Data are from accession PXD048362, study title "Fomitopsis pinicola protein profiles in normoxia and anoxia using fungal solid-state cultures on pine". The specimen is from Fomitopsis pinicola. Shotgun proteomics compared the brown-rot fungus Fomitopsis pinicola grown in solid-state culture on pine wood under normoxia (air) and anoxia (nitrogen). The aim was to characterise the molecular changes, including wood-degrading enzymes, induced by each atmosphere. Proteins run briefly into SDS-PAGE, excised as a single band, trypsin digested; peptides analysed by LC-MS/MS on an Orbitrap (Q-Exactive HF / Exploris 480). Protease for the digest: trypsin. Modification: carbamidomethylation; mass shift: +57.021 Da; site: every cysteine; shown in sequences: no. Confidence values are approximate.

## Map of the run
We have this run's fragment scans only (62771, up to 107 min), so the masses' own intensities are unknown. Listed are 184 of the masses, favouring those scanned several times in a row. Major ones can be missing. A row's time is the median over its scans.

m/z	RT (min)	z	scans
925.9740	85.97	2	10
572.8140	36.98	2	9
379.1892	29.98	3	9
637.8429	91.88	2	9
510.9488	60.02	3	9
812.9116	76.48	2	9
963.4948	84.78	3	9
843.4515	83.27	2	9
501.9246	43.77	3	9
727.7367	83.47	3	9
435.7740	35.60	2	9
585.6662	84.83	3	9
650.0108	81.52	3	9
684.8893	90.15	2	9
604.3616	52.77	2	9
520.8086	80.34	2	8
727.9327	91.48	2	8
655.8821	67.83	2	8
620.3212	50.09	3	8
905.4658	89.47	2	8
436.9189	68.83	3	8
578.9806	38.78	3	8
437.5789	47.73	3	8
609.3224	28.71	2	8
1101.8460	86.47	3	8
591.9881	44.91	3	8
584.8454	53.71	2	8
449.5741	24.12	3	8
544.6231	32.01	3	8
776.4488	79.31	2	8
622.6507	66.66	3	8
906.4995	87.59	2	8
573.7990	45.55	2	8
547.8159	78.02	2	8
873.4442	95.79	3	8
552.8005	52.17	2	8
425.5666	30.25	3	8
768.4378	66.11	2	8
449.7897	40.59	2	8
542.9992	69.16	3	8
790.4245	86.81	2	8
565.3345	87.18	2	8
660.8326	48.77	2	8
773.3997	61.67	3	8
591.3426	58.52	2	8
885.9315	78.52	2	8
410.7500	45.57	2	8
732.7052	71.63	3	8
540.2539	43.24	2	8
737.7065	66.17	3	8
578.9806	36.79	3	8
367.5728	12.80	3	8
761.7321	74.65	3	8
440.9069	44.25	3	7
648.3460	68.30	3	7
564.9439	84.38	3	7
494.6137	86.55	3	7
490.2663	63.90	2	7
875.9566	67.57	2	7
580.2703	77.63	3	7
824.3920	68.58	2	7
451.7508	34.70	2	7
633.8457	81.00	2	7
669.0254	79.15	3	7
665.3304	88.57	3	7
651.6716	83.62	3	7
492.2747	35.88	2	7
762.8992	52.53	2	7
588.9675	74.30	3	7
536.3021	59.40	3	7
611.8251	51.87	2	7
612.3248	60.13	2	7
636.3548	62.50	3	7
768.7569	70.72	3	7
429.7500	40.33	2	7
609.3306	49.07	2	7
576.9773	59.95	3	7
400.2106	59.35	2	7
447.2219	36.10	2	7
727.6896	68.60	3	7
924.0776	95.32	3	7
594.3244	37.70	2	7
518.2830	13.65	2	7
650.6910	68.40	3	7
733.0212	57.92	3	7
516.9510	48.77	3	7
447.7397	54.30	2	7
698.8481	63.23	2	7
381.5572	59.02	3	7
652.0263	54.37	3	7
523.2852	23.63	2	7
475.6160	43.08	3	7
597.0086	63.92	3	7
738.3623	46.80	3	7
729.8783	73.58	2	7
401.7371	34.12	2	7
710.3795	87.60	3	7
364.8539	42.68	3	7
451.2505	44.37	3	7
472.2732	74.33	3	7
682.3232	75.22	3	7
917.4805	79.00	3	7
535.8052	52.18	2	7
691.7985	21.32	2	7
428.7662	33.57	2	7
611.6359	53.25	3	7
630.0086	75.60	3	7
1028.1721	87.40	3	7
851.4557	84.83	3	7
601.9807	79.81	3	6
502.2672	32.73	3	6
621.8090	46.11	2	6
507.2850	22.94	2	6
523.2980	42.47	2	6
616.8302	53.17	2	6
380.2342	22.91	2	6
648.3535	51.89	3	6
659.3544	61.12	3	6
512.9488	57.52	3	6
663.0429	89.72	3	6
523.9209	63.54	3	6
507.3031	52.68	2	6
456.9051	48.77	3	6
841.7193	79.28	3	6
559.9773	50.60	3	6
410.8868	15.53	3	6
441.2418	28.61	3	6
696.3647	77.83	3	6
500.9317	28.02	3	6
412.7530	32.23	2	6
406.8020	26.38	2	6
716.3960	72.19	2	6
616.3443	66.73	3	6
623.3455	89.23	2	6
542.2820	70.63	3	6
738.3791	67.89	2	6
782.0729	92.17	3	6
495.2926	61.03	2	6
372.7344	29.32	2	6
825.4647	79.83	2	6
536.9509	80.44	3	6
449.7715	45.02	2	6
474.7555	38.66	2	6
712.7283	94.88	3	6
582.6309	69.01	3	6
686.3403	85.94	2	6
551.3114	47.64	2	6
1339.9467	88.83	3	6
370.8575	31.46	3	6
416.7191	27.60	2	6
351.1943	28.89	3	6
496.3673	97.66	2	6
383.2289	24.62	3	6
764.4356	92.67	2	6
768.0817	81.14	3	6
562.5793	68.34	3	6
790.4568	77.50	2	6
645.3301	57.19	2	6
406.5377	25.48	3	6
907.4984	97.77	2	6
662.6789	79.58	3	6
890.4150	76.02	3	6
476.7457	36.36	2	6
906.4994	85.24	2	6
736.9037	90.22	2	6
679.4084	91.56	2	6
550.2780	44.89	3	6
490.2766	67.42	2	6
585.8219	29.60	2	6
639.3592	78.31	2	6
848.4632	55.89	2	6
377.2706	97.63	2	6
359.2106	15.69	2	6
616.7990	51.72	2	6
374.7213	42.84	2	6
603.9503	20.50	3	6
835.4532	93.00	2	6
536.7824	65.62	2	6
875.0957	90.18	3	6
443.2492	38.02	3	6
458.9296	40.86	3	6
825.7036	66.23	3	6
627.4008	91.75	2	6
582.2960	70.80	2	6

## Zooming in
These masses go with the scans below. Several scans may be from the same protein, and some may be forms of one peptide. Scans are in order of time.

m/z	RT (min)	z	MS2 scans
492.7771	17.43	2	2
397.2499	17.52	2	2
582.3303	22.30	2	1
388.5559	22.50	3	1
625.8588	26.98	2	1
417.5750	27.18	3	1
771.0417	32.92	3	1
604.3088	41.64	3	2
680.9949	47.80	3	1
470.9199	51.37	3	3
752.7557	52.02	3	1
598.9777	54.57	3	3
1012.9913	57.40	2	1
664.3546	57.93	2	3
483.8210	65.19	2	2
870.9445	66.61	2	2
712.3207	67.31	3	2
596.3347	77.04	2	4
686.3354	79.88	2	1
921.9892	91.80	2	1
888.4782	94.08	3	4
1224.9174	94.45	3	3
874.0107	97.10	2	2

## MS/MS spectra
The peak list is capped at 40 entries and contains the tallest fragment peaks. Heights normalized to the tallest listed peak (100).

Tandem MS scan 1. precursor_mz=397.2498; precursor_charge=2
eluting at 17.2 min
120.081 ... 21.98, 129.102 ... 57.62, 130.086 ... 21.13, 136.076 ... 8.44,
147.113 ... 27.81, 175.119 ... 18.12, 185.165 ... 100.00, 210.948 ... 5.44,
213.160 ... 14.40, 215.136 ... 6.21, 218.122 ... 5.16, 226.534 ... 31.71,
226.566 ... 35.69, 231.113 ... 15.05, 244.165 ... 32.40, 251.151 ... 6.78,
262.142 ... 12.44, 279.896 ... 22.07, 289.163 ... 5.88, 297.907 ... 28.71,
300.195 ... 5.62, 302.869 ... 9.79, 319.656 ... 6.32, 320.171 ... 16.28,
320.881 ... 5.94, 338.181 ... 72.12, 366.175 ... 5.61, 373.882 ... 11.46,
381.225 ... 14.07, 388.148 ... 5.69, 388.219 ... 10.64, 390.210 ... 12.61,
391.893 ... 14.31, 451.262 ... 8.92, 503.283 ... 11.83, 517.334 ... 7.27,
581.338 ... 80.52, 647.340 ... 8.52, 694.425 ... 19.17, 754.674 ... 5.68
What each peak is: y1 +K (147.113), y2 +P (244.165), y3 +H (381.225), y5 +SL (581.338), y6 +L (694.425), b2 +VL (213.160), b3 +S (300.195), y1-H2O (129.102), y1-NH3 (130.086), a2 (185.165), internal-SLH-H2O (320.171), internal-SLH (338.181)
Best candidate: VLSLHPK (almost certain, 99%)
Protein: Aldehyde dehydrogenase domain-containing protein (FOMPIDRAFT_1131822, S8DT42, Fomitopsis schrenkii)

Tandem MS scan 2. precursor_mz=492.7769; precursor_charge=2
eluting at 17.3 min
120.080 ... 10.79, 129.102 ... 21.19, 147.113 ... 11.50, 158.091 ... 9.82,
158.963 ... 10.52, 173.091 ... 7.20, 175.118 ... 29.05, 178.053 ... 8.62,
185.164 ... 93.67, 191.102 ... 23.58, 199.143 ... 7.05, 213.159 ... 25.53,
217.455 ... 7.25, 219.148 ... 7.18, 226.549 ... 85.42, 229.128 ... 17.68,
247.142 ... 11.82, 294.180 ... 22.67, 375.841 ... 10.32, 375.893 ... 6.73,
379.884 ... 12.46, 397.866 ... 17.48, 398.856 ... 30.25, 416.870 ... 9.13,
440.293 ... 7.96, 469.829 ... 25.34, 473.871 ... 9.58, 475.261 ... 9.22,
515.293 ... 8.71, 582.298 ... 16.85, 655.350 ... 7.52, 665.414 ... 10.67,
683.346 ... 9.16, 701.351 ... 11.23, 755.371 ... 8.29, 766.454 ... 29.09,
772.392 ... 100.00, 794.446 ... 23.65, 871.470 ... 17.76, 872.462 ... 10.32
What each peak is: y2 +TA (191.102), y6 (701.351), y7 +A (772.392), y8 +V (871.470), b2 +LV (213.159), b4 +AR (440.293), b6 +PQ (665.414), b7 +E (794.446), y2-H2O (173.091), y6-H2O (683.346), y7-NH3 (755.371), a2 (185.164), a7 (766.454)
Best candidate: LVARPQETA (almost certain, 99%)
Protein: Enoyl reductase (ER) domain-containing protein (FOMPIDRAFT_1156177, S8EMH1, Fomitopsis schrenkii)

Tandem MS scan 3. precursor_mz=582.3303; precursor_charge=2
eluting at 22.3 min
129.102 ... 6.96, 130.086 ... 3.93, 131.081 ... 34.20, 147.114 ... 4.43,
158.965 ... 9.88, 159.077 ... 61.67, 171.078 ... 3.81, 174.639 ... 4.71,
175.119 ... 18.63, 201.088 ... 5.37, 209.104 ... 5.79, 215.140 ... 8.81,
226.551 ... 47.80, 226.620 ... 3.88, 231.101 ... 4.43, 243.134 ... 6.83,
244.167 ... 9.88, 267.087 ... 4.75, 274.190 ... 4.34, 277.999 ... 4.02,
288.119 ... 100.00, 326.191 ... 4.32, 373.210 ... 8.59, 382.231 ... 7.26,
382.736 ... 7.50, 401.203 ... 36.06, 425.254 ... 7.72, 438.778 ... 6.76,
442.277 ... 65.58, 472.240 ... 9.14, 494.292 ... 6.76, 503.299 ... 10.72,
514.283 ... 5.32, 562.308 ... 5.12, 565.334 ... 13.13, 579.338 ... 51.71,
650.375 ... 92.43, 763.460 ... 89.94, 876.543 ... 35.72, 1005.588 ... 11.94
What each peak is: y1 +R (175.119), y2 +V (274.190), y4 +PA (442.277), y5 +H (579.338), y6 +A (650.375), y7 +I (763.460), y7 2+ (382.231), y8 +I (876.543), y8 2+ (438.778), y9 +E (1005.588), y9 2+ (503.299), b2 +SA (159.077), b3 +E (288.119), b4 +I (401.203), b5 +I (514.283), y4-NH3 (425.254), y5-NH3 (562.308), y9-H2O 2+ (494.292), a2 (131.081), a4 (373.210), internal-AE (201.088), internal-AH (209.104), internal-EI-CO (215.140), internal-EI (243.134)
Best candidate: SAEIIAHPAVR (almost certain, 99%)
Protein: Aldehyde dehydrogenase domain-containing protein (FOMPIDRAFT_1131822, S8DT42, Fomitopsis schrenkii)

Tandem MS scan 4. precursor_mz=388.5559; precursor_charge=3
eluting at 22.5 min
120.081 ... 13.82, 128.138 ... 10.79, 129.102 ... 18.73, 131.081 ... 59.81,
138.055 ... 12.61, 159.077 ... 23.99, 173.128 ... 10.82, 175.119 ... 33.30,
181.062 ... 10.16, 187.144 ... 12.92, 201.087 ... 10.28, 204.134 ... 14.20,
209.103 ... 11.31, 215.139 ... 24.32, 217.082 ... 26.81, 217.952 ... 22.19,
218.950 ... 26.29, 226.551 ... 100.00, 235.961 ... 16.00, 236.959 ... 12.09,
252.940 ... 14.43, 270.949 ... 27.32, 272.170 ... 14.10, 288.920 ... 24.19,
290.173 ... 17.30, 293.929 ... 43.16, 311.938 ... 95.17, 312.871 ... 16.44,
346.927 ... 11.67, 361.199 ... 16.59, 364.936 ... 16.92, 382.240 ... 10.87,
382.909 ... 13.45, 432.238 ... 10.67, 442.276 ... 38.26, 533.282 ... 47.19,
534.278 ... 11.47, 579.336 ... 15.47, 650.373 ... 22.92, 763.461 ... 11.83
The same neutral mass as scan 3, in a different charge state and at about the same time. The peaks in common include that scan's b2, y1, y4, y5, y6 and y7.
What each peak is: y1 +R (175.119), y4 +PAV (442.276), y5 +H (579.336), y5 2+ (290.173), y6 +A (650.373), y7 +I (763.461), b2 +SA (159.077), a2 (131.081)
Best candidate: SAEIIAHPAVR (almost certain, 99%)
Protein: Aldehyde dehydrogenase domain-containing protein (FOMPIDRAFT_1131822, S8DT42, Fomitopsis schrenkii)

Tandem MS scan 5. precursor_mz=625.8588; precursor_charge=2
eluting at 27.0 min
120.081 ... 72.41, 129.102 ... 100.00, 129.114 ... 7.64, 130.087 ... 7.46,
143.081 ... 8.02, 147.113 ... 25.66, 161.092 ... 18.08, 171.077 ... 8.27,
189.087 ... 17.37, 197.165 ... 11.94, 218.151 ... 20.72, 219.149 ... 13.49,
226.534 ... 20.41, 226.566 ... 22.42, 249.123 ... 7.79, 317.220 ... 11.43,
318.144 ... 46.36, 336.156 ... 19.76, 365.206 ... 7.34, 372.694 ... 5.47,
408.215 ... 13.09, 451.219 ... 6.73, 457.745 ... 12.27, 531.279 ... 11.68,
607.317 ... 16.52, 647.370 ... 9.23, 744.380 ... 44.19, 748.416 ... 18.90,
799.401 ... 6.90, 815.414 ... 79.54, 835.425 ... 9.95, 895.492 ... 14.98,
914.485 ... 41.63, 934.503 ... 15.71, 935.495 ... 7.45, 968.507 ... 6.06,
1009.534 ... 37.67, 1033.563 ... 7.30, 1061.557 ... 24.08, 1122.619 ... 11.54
What each peak is: y1 +K (147.113), y2 +A (218.151), y3 +V (317.220), y7 (647.370), y8 +T (748.416), y9 +F (895.492), y10 +N (1009.534), y11 +I (1122.619), b8 (835.425), b9 +V (934.503), b10 +V (1033.563), y1-H2O (129.102), y1-NH3 (130.087), immonium F (120.081)
Best candidate: KINFTGSSVVAK (almost certain, 99%)
Protein: Aldehyde dehydrogenase domain-containing protein (FOMPIDRAFT_1131822, S8DT42, Fomitopsis schrenkii)

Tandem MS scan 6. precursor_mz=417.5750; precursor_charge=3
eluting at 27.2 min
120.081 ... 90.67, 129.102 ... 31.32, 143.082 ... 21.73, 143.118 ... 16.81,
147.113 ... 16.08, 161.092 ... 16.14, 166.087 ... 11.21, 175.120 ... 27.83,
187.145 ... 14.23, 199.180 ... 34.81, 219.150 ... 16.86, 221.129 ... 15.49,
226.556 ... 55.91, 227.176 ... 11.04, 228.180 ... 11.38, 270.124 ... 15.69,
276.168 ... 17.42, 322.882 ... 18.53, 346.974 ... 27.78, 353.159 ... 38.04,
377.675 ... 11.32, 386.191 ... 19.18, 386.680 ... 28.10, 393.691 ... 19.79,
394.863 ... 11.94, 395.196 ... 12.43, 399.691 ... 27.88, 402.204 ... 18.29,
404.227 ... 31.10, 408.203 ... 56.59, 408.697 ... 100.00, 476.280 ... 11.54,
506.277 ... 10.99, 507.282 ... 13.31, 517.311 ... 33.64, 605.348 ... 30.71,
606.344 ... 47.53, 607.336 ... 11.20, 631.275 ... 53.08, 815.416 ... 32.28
What each peak is: y1 +K (147.113), y1-H2O (129.102), immonium F (120.081)
Best candidate: KINFTGSSVVAK (about even, 60%)
Protein: Aldehyde dehydrogenase domain-containing protein (FOMPIDRAFT_1131822, S8DT42, Fomitopsis schrenkii), if the peptide is right

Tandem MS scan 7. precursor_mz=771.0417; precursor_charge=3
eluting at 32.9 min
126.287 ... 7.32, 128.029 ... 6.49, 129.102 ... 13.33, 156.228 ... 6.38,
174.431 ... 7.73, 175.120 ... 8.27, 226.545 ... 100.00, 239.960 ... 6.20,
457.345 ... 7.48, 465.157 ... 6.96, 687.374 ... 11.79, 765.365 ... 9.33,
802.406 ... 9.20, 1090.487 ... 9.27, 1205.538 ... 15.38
What each peak is: y1 +R (175.120), y7 (687.374), y8 +D (802.406), y10 +CQ (1090.487), y11 +D (1205.538), precursor-NH3 3+ (765.365)
Best candidate: EVVGHAAAATAKDCQDAVEAAAR (about even, 60%)
Protein: Aldehyde dehydrogenase domain-containing protein (FOMPIDRAFT_1131822, S8DT42, Fomitopsis schrenkii), if the peptide is right

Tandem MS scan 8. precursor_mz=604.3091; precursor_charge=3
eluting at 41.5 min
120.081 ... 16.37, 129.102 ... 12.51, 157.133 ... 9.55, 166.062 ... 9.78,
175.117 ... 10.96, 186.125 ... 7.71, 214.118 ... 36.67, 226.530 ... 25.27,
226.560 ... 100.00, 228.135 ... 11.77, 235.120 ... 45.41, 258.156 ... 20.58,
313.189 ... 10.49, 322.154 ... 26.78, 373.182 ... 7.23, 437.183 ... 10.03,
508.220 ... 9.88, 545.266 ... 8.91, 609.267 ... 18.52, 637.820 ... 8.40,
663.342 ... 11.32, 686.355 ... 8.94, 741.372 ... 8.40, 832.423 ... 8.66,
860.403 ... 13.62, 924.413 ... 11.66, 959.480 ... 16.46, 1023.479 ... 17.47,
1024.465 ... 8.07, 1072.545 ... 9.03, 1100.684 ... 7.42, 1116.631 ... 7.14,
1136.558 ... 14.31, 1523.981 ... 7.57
What each peak is: y1 +R (175.117), y2 +M(ox) (322.154), y3 +D (437.183), y4 +A (508.220), y5 +T (609.267), y8 +TDV (924.413), y9 +V (1023.479), y10 +I (1136.558), b3 +GGV (214.118), b4 +V (313.189), y2-CH4SO (258.156), y3-CH4SO (373.182), y5-CH4SO (545.266), y9-CH4SO (959.480), a3 (186.125)
Best candidate: GGVVQPHIVTDVTADM(ox)R (almost certain, 99%)
Protein: Aldehyde dehydrogenase domain-containing protein (FOMPIDRAFT_1131822, S8DT42, Fomitopsis schrenkii)

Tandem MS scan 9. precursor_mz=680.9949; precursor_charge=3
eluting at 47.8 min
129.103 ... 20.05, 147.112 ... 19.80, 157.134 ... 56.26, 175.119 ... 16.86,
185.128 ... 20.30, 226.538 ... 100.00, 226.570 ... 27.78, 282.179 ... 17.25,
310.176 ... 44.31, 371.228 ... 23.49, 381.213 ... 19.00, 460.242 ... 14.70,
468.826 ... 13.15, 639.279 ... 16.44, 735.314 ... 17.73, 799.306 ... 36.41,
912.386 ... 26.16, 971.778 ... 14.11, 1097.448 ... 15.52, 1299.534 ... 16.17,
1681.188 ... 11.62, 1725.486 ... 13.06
What each peak is: y1 +R (175.119), y5 (639.279), y6 +C (799.306), y7 +I (912.386), b2 +AI (185.128), b5 +TSS (460.242), y6-CH4SO (735.314), a2 (157.134), internal-SALV (371.228)
Best candidate: AITSSALVNSGQICM(ox)STER (highly likely, 90%)
Protein: Aldehyde dehydrogenase domain-containing protein (FOMPIDRAFT_1131822, S8DT42, Fomitopsis schrenkii)

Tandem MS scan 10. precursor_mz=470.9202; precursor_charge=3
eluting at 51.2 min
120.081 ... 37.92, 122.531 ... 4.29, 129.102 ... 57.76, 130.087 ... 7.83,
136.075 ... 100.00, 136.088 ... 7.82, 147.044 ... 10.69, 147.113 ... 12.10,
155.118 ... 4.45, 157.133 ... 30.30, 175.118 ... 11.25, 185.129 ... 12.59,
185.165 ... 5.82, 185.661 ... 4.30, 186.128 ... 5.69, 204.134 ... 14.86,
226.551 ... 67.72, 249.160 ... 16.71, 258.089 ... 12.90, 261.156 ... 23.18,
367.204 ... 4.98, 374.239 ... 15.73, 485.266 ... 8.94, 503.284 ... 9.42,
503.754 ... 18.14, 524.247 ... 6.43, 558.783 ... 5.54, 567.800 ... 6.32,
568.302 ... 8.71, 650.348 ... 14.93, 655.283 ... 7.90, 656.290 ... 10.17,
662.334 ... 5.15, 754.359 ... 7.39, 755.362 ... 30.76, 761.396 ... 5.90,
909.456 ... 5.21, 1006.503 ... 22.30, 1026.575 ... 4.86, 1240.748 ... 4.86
What each peak is: y1 +K (147.113), y2 +G (204.134), y3 +G (261.156), y4 +L (374.239), y5 +E (503.284), y6 +F (650.348), y8 +CV (909.456), y9 +P (1006.503), y9 2+ (503.754), y10 2+ +K (567.800), b5 (662.334), b6 +V (761.396), y1-H2O (129.102), y1-NH3 (130.087), y5-H2O (485.266), a2 (249.160), internal-PC (258.089), immonium F (120.081), immonium Y (136.075), y10 2+ isotope (568.302)
Best candidate: YLKPCVFELGGK (almost certain, 99%)
Protein: Aldehyde dehydrogenase domain-containing protein (FOMPIDRAFT_1131822, S8DT42, Fomitopsis schrenkii)

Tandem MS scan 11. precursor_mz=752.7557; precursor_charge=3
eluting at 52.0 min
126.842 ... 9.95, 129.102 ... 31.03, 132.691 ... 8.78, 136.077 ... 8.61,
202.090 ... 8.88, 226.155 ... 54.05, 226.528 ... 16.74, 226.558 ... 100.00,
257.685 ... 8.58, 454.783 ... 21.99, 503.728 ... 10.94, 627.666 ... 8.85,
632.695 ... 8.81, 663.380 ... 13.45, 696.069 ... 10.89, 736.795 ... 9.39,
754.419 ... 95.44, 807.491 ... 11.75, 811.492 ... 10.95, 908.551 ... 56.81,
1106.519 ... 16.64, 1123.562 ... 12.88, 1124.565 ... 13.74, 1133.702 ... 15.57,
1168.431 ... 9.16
What each peak is: y8 (811.492), y9 +P (908.551), y9 2+ (454.783), y11 +PK (1133.702), y19 3+ (663.380), b11 (1123.562), y1-H2O (129.102), b11-NH3 (1106.519), b11 isotope (1124.565)
Best candidate: NGPFEVHTAAVPKPGPGQILVK (about even, 60%)
Protein: Enoyl reductase (ER) domain-containing protein (FOMPIDRAFT_1156177, S8EMH1, Fomitopsis schrenkii), if the peptide is right

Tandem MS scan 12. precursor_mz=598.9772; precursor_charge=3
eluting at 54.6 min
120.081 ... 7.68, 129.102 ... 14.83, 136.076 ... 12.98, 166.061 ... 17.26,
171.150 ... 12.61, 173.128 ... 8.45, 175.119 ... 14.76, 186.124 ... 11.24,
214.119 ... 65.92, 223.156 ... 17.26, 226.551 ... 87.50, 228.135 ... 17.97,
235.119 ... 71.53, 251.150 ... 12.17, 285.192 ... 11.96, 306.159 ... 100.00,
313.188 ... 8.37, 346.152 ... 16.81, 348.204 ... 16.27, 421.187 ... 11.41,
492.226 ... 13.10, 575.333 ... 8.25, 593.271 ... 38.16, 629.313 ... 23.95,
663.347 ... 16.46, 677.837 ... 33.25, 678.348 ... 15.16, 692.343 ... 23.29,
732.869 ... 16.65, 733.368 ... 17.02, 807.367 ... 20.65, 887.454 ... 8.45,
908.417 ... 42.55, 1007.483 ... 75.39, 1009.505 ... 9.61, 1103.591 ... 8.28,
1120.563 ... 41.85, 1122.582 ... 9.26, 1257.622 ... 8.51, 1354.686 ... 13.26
Relative to scan 8, this peptide measures about 16.00 Da lighter. Shared peaks include scan 8's b3, b4 and y1. Moved by the same mass: scan 8's y2 to 306.159, y3 to 421.187, y4 to 492.226, y5 to 593.271, y8 to 908.417.
What each peak is: y1 +R (175.119), y2 +M (306.159), y3 +D (421.187), y4 +A (492.226), y5 +T (593.271), y6 +V (692.343), y7 +D (807.367), y8 +T (908.417), y9 +V (1007.483), y10 +I (1120.563), y11 +H (1257.622), y11 2+ (629.313), y12 +P (1354.686), y12 2+ (677.837), b3 +GGV (214.119), b4 +V (313.188), b11 (1103.591), y13-H2O 2+ (732.869), y13-NH3 2+ (733.368), a3 (186.124), a4 (285.192), internal-HI-CO (223.156), internal-VQ (228.135), internal-PH (235.119), internal-HI (251.150), internal-PHI (348.204), internal-PHIVTD (663.347)
Best candidate: GGVVQPHIVTDVTADMR (almost certain, 99%)
Protein: Aldehyde dehydrogenase domain-containing protein (FOMPIDRAFT_1131822, S8DT42, Fomitopsis schrenkii)

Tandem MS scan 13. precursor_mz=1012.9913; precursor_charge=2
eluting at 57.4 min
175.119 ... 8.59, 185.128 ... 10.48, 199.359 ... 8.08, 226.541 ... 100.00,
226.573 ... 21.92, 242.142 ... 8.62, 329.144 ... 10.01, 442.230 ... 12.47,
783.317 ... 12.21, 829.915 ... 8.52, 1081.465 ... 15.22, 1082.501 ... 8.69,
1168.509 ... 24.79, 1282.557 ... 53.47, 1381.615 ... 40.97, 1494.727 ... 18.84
Relative to scan 9, this peptide measures about 15.99 Da lighter. The peaks in common include that scan's b2 and y1. Moved by the same mass: scan 9's y6 to 783.317.
What each peak is: y1 +R (175.119), y6 (783.317), y9 +GQI (1081.465), y10 +S (1168.509), y11 +N (1282.557), y12 +V (1381.615), y13 +L (1494.727), b2 +AI (185.128), b5-H2O (442.230)
Best candidate: AITSSALVNSGQICMSTER (highly likely, 90%)
Protein: Aldehyde dehydrogenase domain-containing protein (FOMPIDRAFT_1131822, S8DT42, Fomitopsis schrenkii)

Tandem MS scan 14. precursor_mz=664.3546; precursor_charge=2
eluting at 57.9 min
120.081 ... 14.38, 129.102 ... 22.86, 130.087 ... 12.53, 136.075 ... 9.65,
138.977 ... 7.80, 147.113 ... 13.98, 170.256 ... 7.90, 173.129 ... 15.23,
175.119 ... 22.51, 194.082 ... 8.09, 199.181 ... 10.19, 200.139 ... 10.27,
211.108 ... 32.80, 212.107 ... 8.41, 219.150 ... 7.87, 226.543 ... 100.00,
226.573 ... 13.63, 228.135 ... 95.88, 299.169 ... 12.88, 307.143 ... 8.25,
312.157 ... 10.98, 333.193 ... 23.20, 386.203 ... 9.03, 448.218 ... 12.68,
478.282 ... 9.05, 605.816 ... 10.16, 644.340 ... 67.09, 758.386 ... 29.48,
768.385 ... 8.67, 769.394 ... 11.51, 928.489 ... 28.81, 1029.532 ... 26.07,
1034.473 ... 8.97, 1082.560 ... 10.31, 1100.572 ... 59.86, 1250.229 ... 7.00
What each peak is: y1 +K (147.113), y2 +W (333.193), y3 +D (448.218), y5 +PV (644.340), y6 +N (758.386), y8 +GL (928.489), y9 +T (1029.532), y10 +A (1100.572), b2 +VQ (228.135), b3 +A (299.169), y1-H2O (129.102), y1-NH3 (130.087), y10-H2O (1082.560), y11-H2O 2+ (605.816), b2-NH3 (211.108), a2 (200.139), internal-PVD (312.157), internal-TGLN (386.203)
Best candidate: VQATGLNPVDWK (almost certain, 99%)
Protein: Enoyl reductase (ER) domain-containing protein (FOMPIDRAFT_1156177, S8EMH1, Fomitopsis schrenkii)

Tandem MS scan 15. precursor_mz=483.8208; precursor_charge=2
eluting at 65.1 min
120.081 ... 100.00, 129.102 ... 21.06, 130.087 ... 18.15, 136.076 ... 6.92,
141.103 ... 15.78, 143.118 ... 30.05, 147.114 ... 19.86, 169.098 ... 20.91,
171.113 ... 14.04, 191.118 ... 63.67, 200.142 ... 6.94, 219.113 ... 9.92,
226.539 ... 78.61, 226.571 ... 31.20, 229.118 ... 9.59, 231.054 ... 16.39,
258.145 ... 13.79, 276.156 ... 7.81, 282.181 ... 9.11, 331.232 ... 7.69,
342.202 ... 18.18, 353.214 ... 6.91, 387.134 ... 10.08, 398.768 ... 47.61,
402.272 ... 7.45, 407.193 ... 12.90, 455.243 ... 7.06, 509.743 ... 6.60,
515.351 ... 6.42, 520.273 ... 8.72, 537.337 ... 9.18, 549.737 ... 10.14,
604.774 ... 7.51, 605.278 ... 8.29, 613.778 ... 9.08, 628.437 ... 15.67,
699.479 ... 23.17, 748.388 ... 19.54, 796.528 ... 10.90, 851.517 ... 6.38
What each peak is: y1 +K (147.114), y3 +AL (331.232), y4 +A (402.272), y5 +L (515.351), y6 +L (628.437), y7 +A (699.479), y8 +P (796.528), y8 2+ (398.768), b2 +VA (171.113), y1-H2O (129.102), y1-NH3 (130.087), a2 (143.118), internal-PAL (282.181), internal-PALLAA (537.337)
Best candidate: VAPALLAALK (almost certain, 99%)
Protein: Aldehyde dehydrogenase domain-containing protein (FOMPIDRAFT_1131822, S8DT42, Fomitopsis schrenkii)

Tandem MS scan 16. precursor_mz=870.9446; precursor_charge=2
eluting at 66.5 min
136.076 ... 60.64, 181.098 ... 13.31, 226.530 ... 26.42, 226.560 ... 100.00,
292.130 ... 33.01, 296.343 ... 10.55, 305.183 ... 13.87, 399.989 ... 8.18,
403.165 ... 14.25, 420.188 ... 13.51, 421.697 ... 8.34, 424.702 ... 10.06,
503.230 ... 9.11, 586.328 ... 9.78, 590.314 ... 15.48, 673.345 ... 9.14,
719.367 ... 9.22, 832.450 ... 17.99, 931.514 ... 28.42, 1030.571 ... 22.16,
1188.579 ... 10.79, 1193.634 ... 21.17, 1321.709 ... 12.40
What each peak is: y3 +SAK (305.183), y6 +ADV (590.314), y7 +E (719.367), y8 +L (832.450), y9 +V (931.514), y10 +V (1030.571), y11 +Y (1193.634), y12 +Q (1321.709), b3 +GAY (292.130), b4 +Q (420.188), b4-NH3 (403.165), immonium Y (136.076)
Best candidate: GAYQQYVVLEADVSAK (almost certain, 99%)
Protein: Enoyl reductase (ER) domain-containing protein (FOMPIDRAFT_1156177, S8EMH1, Fomitopsis schrenkii)

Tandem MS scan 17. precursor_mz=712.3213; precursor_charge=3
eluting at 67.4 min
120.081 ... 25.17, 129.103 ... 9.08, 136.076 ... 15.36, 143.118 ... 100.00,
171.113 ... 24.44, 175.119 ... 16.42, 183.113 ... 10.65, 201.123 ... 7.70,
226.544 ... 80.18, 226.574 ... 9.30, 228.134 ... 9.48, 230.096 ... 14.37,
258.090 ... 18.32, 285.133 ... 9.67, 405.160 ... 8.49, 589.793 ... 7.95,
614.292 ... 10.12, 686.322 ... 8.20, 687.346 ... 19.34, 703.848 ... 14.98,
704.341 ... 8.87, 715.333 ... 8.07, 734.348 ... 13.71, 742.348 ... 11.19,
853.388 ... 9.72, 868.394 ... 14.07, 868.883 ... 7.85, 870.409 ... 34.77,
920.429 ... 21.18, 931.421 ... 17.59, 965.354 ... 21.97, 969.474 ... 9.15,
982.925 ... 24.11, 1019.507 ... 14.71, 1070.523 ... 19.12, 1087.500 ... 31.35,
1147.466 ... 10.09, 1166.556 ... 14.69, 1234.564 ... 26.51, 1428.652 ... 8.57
What each peak is: y1 +R (175.119), y5 (687.346), y7 +ED (931.421), y9 +GV (1087.500), y10 +F (1234.564), y11 2+ +H (686.322), y12 +G (1428.652), y15 2+ +SGY (868.394), y18 2+ +GGD (982.925), b2 +GL (171.113), b3 +G (228.134), a2 (143.118), internal-HF (285.133), immonium F (120.081), immonium Y (136.076)
Best candidate: GLGGDSGYGHFGVEDFTYTR (almost certain, 99%)
Protein: Aldehyde dehydrogenase domain-containing protein (FOMPIDRAFT_1131822, S8DT42, Fomitopsis schrenkii)

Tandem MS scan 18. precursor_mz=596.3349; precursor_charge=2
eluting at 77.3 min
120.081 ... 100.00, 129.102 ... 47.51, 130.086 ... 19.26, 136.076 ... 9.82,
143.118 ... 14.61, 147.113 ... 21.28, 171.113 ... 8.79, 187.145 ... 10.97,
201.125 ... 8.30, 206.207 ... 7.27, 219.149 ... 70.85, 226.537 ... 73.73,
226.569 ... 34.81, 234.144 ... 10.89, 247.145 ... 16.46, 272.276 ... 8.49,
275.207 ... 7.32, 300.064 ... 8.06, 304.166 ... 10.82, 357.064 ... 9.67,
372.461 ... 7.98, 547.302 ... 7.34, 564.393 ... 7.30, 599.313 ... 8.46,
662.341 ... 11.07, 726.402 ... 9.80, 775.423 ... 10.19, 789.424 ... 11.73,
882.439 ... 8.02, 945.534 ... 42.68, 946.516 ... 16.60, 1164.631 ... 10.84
What each peak is: y1 +K (147.113), y2 +S (234.144), y5 +EAL (547.302), y6 +D (662.341), y7 +L (775.423), y9 +GL (945.534), b2 +FV (247.145), b3 +G (304.166), y1-H2O (129.102), y1-NH3 (130.086), a2 (219.149), internal-GL-CO (143.118), internal-GL (171.113), internal-LS (201.125), immonium F (120.081)
Best candidate: FVGLLDEALSK (almost certain, 99%)
Protein: Aldehyde dehydrogenase domain-containing protein (FOMPIDRAFT_1131822, S8DT42, Fomitopsis schrenkii)

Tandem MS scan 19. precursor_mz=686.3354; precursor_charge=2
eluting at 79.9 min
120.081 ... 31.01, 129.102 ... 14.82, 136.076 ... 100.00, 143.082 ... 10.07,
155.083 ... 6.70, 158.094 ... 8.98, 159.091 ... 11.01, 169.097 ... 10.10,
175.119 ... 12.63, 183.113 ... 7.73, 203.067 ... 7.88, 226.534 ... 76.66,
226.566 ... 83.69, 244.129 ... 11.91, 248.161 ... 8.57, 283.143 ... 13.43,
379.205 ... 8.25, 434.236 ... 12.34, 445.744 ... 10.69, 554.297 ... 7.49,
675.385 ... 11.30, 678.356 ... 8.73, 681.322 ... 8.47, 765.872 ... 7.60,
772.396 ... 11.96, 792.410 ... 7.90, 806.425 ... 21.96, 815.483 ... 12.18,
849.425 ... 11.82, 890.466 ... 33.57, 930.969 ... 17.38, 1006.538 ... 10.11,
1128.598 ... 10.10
What each peak is: y2 +TK (248.161), y3 +W (434.236), y6 +AAV (675.385), y7 +M (806.425), y9 +SL (1006.538), b2 +SD (203.067), y1-H2O (129.102), immonium Y (136.076), immonium W (159.091)
Best candidate: SDYSLMAAVWTK (almost certain, 99%)
Protein: Aldehyde dehydrogenase domain-containing protein (FOMPIDRAFT_1131822, S8DT42, Fomitopsis schrenkii)

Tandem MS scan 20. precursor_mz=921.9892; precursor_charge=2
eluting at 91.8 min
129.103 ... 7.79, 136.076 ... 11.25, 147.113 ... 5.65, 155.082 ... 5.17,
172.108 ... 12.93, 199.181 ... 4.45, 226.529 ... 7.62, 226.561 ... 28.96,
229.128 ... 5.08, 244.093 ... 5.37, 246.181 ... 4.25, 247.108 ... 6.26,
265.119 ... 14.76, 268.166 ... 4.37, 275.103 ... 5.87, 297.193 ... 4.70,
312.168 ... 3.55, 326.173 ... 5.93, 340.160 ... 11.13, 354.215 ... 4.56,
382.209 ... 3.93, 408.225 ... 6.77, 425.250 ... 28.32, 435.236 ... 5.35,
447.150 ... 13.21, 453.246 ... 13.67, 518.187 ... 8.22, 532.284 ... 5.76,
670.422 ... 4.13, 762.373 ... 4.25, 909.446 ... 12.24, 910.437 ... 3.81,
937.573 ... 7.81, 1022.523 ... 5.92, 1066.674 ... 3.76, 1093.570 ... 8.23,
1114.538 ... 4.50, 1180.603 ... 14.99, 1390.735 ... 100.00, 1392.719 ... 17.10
What each peak is: y5 (532.284), y7 +TE (762.373), y8 +F (909.446), y9 +L (1022.523), y10 +A (1093.570), y11 +S (1180.603), y13 +PL (1390.735), b5 (340.160), b6 +L (453.246), b6-H2O (435.236), a5 (312.168), a6 (425.250), internal-GP (155.082), internal-PGL (268.166)
Best candidate: AGGPGLPLSALFTEASAQR (highly likely, 90%)
Protein: Aldehyde dehydrogenase domain-containing protein (FOMPIDRAFT_1131822, S8DT42, Fomitopsis schrenkii)

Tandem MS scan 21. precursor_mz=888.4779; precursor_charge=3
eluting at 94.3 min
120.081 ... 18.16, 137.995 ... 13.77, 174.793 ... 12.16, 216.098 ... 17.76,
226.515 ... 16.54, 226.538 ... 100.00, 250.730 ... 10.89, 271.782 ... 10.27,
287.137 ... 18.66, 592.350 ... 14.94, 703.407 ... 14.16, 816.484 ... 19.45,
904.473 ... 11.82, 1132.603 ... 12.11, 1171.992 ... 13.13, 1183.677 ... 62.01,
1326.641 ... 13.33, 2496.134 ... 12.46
What each peak is: y6 (703.407), y7 +L (816.484), y11 (1183.677), y11 2+ (592.350), y21 2+ (1132.603), b2 +SQ (216.098), b3 +A (287.137)
Best candidate: SQALM(ox)AELLHEAGLPNGVLNIISTR (highly likely, 90%)
Protein: Aldehyde dehydrogenase domain-containing protein (FOMPIDRAFT_1131822, S8DT42, Fomitopsis schrenkii)

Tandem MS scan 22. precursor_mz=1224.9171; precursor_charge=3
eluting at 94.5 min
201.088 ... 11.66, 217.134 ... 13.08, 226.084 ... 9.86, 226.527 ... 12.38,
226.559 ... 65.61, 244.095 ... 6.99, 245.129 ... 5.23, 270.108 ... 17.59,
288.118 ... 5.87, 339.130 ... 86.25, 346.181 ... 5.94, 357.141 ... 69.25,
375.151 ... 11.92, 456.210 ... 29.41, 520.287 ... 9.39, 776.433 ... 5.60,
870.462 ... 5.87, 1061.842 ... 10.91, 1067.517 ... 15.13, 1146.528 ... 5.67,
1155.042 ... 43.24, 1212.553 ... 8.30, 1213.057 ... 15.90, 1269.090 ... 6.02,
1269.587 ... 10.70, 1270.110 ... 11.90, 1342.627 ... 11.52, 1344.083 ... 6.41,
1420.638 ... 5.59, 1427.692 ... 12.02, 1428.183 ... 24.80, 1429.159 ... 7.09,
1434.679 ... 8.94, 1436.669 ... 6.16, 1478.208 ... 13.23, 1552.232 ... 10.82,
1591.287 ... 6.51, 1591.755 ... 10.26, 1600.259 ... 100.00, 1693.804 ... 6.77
What each peak is: y4 (520.287), y7 +VHN (870.462), y12 (1434.679), y20 2+ (1155.042), y21 2+ +D (1212.553), y22 2+ +I (1269.090), y23 2+ +F (1342.627), y25 2+ +GL (1427.692), y26 2+ +T (1478.208), y28 2+ +PF (1600.259), b2 +(ac)-AS (201.088), b3 +S (288.118), b4 +S (375.151), y20-NH3 2+ (1146.528), y28-H2O 2+ (1591.287), y28-NH3 2+ (1591.755), b3-H2O (270.108), b4-H2O (357.141), b5-H2O (456.210), internal-PF-CO (217.134), internal-PF (245.129), y21 2+ isotope (1213.057), y22 2+ isotope (1269.587), y25 2+ isotope (1428.183)
Best candidate: (ac)-ASSSVPFTGLFIDGQYRPASDNGTYEVHNPFTR (highly likely, 90%)
Protein: Aldehyde dehydrogenase domain-containing protein (FOMPIDRAFT_1131822, S8DT42, Fomitopsis schrenkii)

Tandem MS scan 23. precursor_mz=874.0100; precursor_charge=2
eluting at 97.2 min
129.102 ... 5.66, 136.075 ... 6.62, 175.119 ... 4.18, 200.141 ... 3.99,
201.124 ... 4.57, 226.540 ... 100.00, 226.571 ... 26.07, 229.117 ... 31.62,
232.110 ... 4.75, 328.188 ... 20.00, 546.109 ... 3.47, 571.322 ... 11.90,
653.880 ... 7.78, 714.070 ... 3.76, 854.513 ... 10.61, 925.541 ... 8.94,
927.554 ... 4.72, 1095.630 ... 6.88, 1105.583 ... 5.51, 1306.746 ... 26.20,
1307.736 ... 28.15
What each peak is: y1 +R (175.119), y5 (571.322), y8 +GII (854.513), y9 +A (925.541), y13 (1306.746), y13 2+ (653.880), b2 +VE (229.117), b3 +V (328.188), a2 (201.124)
Best candidate: VEVLPNGLAGIIPGLER (highly likely, 90%)
Protein: Enoyl reductase (ER) domain-containing protein (FOMPIDRAFT_1156177, S8EMH1, Fomitopsis schrenkii)

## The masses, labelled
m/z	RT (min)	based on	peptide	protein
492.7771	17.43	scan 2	LVARPQETA	Enoyl reductase (ER) domain-containing protein (S8EMH1)
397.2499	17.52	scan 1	VLSLHPK	Aldehyde dehydrogenase domain-containing protein (S8DT42)
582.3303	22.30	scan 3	SAEIIAHPAVR	Aldehyde dehydrogenase domain-containing protein (S8DT42)
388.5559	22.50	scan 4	SAEIIAHPAVR	Aldehyde dehydrogenase domain-containing protein (S8DT42)
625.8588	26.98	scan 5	KINFTGSSVVAK	Aldehyde dehydrogenase domain-containing protein (S8DT42)
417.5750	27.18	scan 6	KINFTGSSVVAK (uncertain)	Aldehyde dehydrogenase domain-containing protein (S8DT42), if the peptide is right
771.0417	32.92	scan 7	EVVGHAAAATAKDCQDAVEAAAR (uncertain)	Aldehyde dehydrogenase domain-containing protein (S8DT42), if the peptide is right
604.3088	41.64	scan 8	GGVVQPHIVTDVTADM(ox)R	Aldehyde dehydrogenase domain-containing protein (S8DT42)
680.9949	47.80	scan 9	AITSSALVNSGQICM(ox)STER	Aldehyde dehydrogenase domain-containing protein (S8DT42)
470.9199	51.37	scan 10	YLKPCVFELGGK	Aldehyde dehydrogenase domain-containing protein (S8DT42)
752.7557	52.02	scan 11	NGPFEVHTAAVPKPGPGQILVK (uncertain)	Enoyl reductase (ER) domain-containing protein (S8EMH1), if the peptide is right
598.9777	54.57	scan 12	GGVVQPHIVTDVTADMR	Aldehyde dehydrogenase domain-containing protein (S8DT42)
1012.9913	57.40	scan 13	AITSSALVNSGQICMSTER	Aldehyde dehydrogenase domain-containing protein (S8DT42)
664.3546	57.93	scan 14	VQATGLNPVDWK	Enoyl reductase (ER) domain-containing protein (S8EMH1)
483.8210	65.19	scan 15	VAPALLAALK	Aldehyde dehydrogenase domain-containing protein (S8DT42)
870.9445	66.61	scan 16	GAYQQYVVLEADVSAK	Enoyl reductase (ER) domain-containing protein (S8EMH1)
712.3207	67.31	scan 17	GLGGDSGYGHFGVEDFTYTR	Aldehyde dehydrogenase domain-containing protein (S8DT42)
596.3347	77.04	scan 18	FVGLLDEALSK	Aldehyde dehydrogenase domain-containing protein (S8DT42)
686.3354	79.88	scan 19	SDYSLMAAVWTK	Aldehyde dehydrogenase domain-containing protein (S8DT42)
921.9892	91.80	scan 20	AGGPGLPLSALFTEASAQR	Aldehyde dehydrogenase domain-containing protein (S8DT42)
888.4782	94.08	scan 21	SQALM(ox)AELLHEAGLPNGVLNIISTR	Aldehyde dehydrogenase domain-containing protein (S8DT42)
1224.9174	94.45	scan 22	(ac)-ASSSVPFTGLFIDGQYRPASDNGTYEVHNPFTR	Aldehyde dehydrogenase domain-containing protein (S8DT42)
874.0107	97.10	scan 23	VEVLPNGLAGIIPGLER	Enoyl reductase (ER) domain-containing protein (S8EMH1)

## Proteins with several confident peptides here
- Scans 1, 3, 4, 5, 8, 9, 10, 12, 13, 15, 17, 18, 19, 20, 21 and 22: 13 peptides of Aldehyde dehydrogenase domain-containing protein (FOMPIDRAFT_1131822, S8DT42, Fomitopsis schrenkii). These scans cover residues 2-34, 188-212, 220-242, 251-262, 279-297, 304-313, 321-350, 363-379, 408-419 and 459-485 of its 494 residues. Scans 6 and 7 may belong here too.
- Scans 2, 14, 16 and 23: 4 peptides of Enoyl reductase (ER) domain-containing protein (FOMPIDRAFT_1156177, S8EMH1, Fomitopsis schrenkii). These scans cover residues 37-48, 99-114, 317-333 and 343-351 of its 351 residues. Scan 11 may belong here too.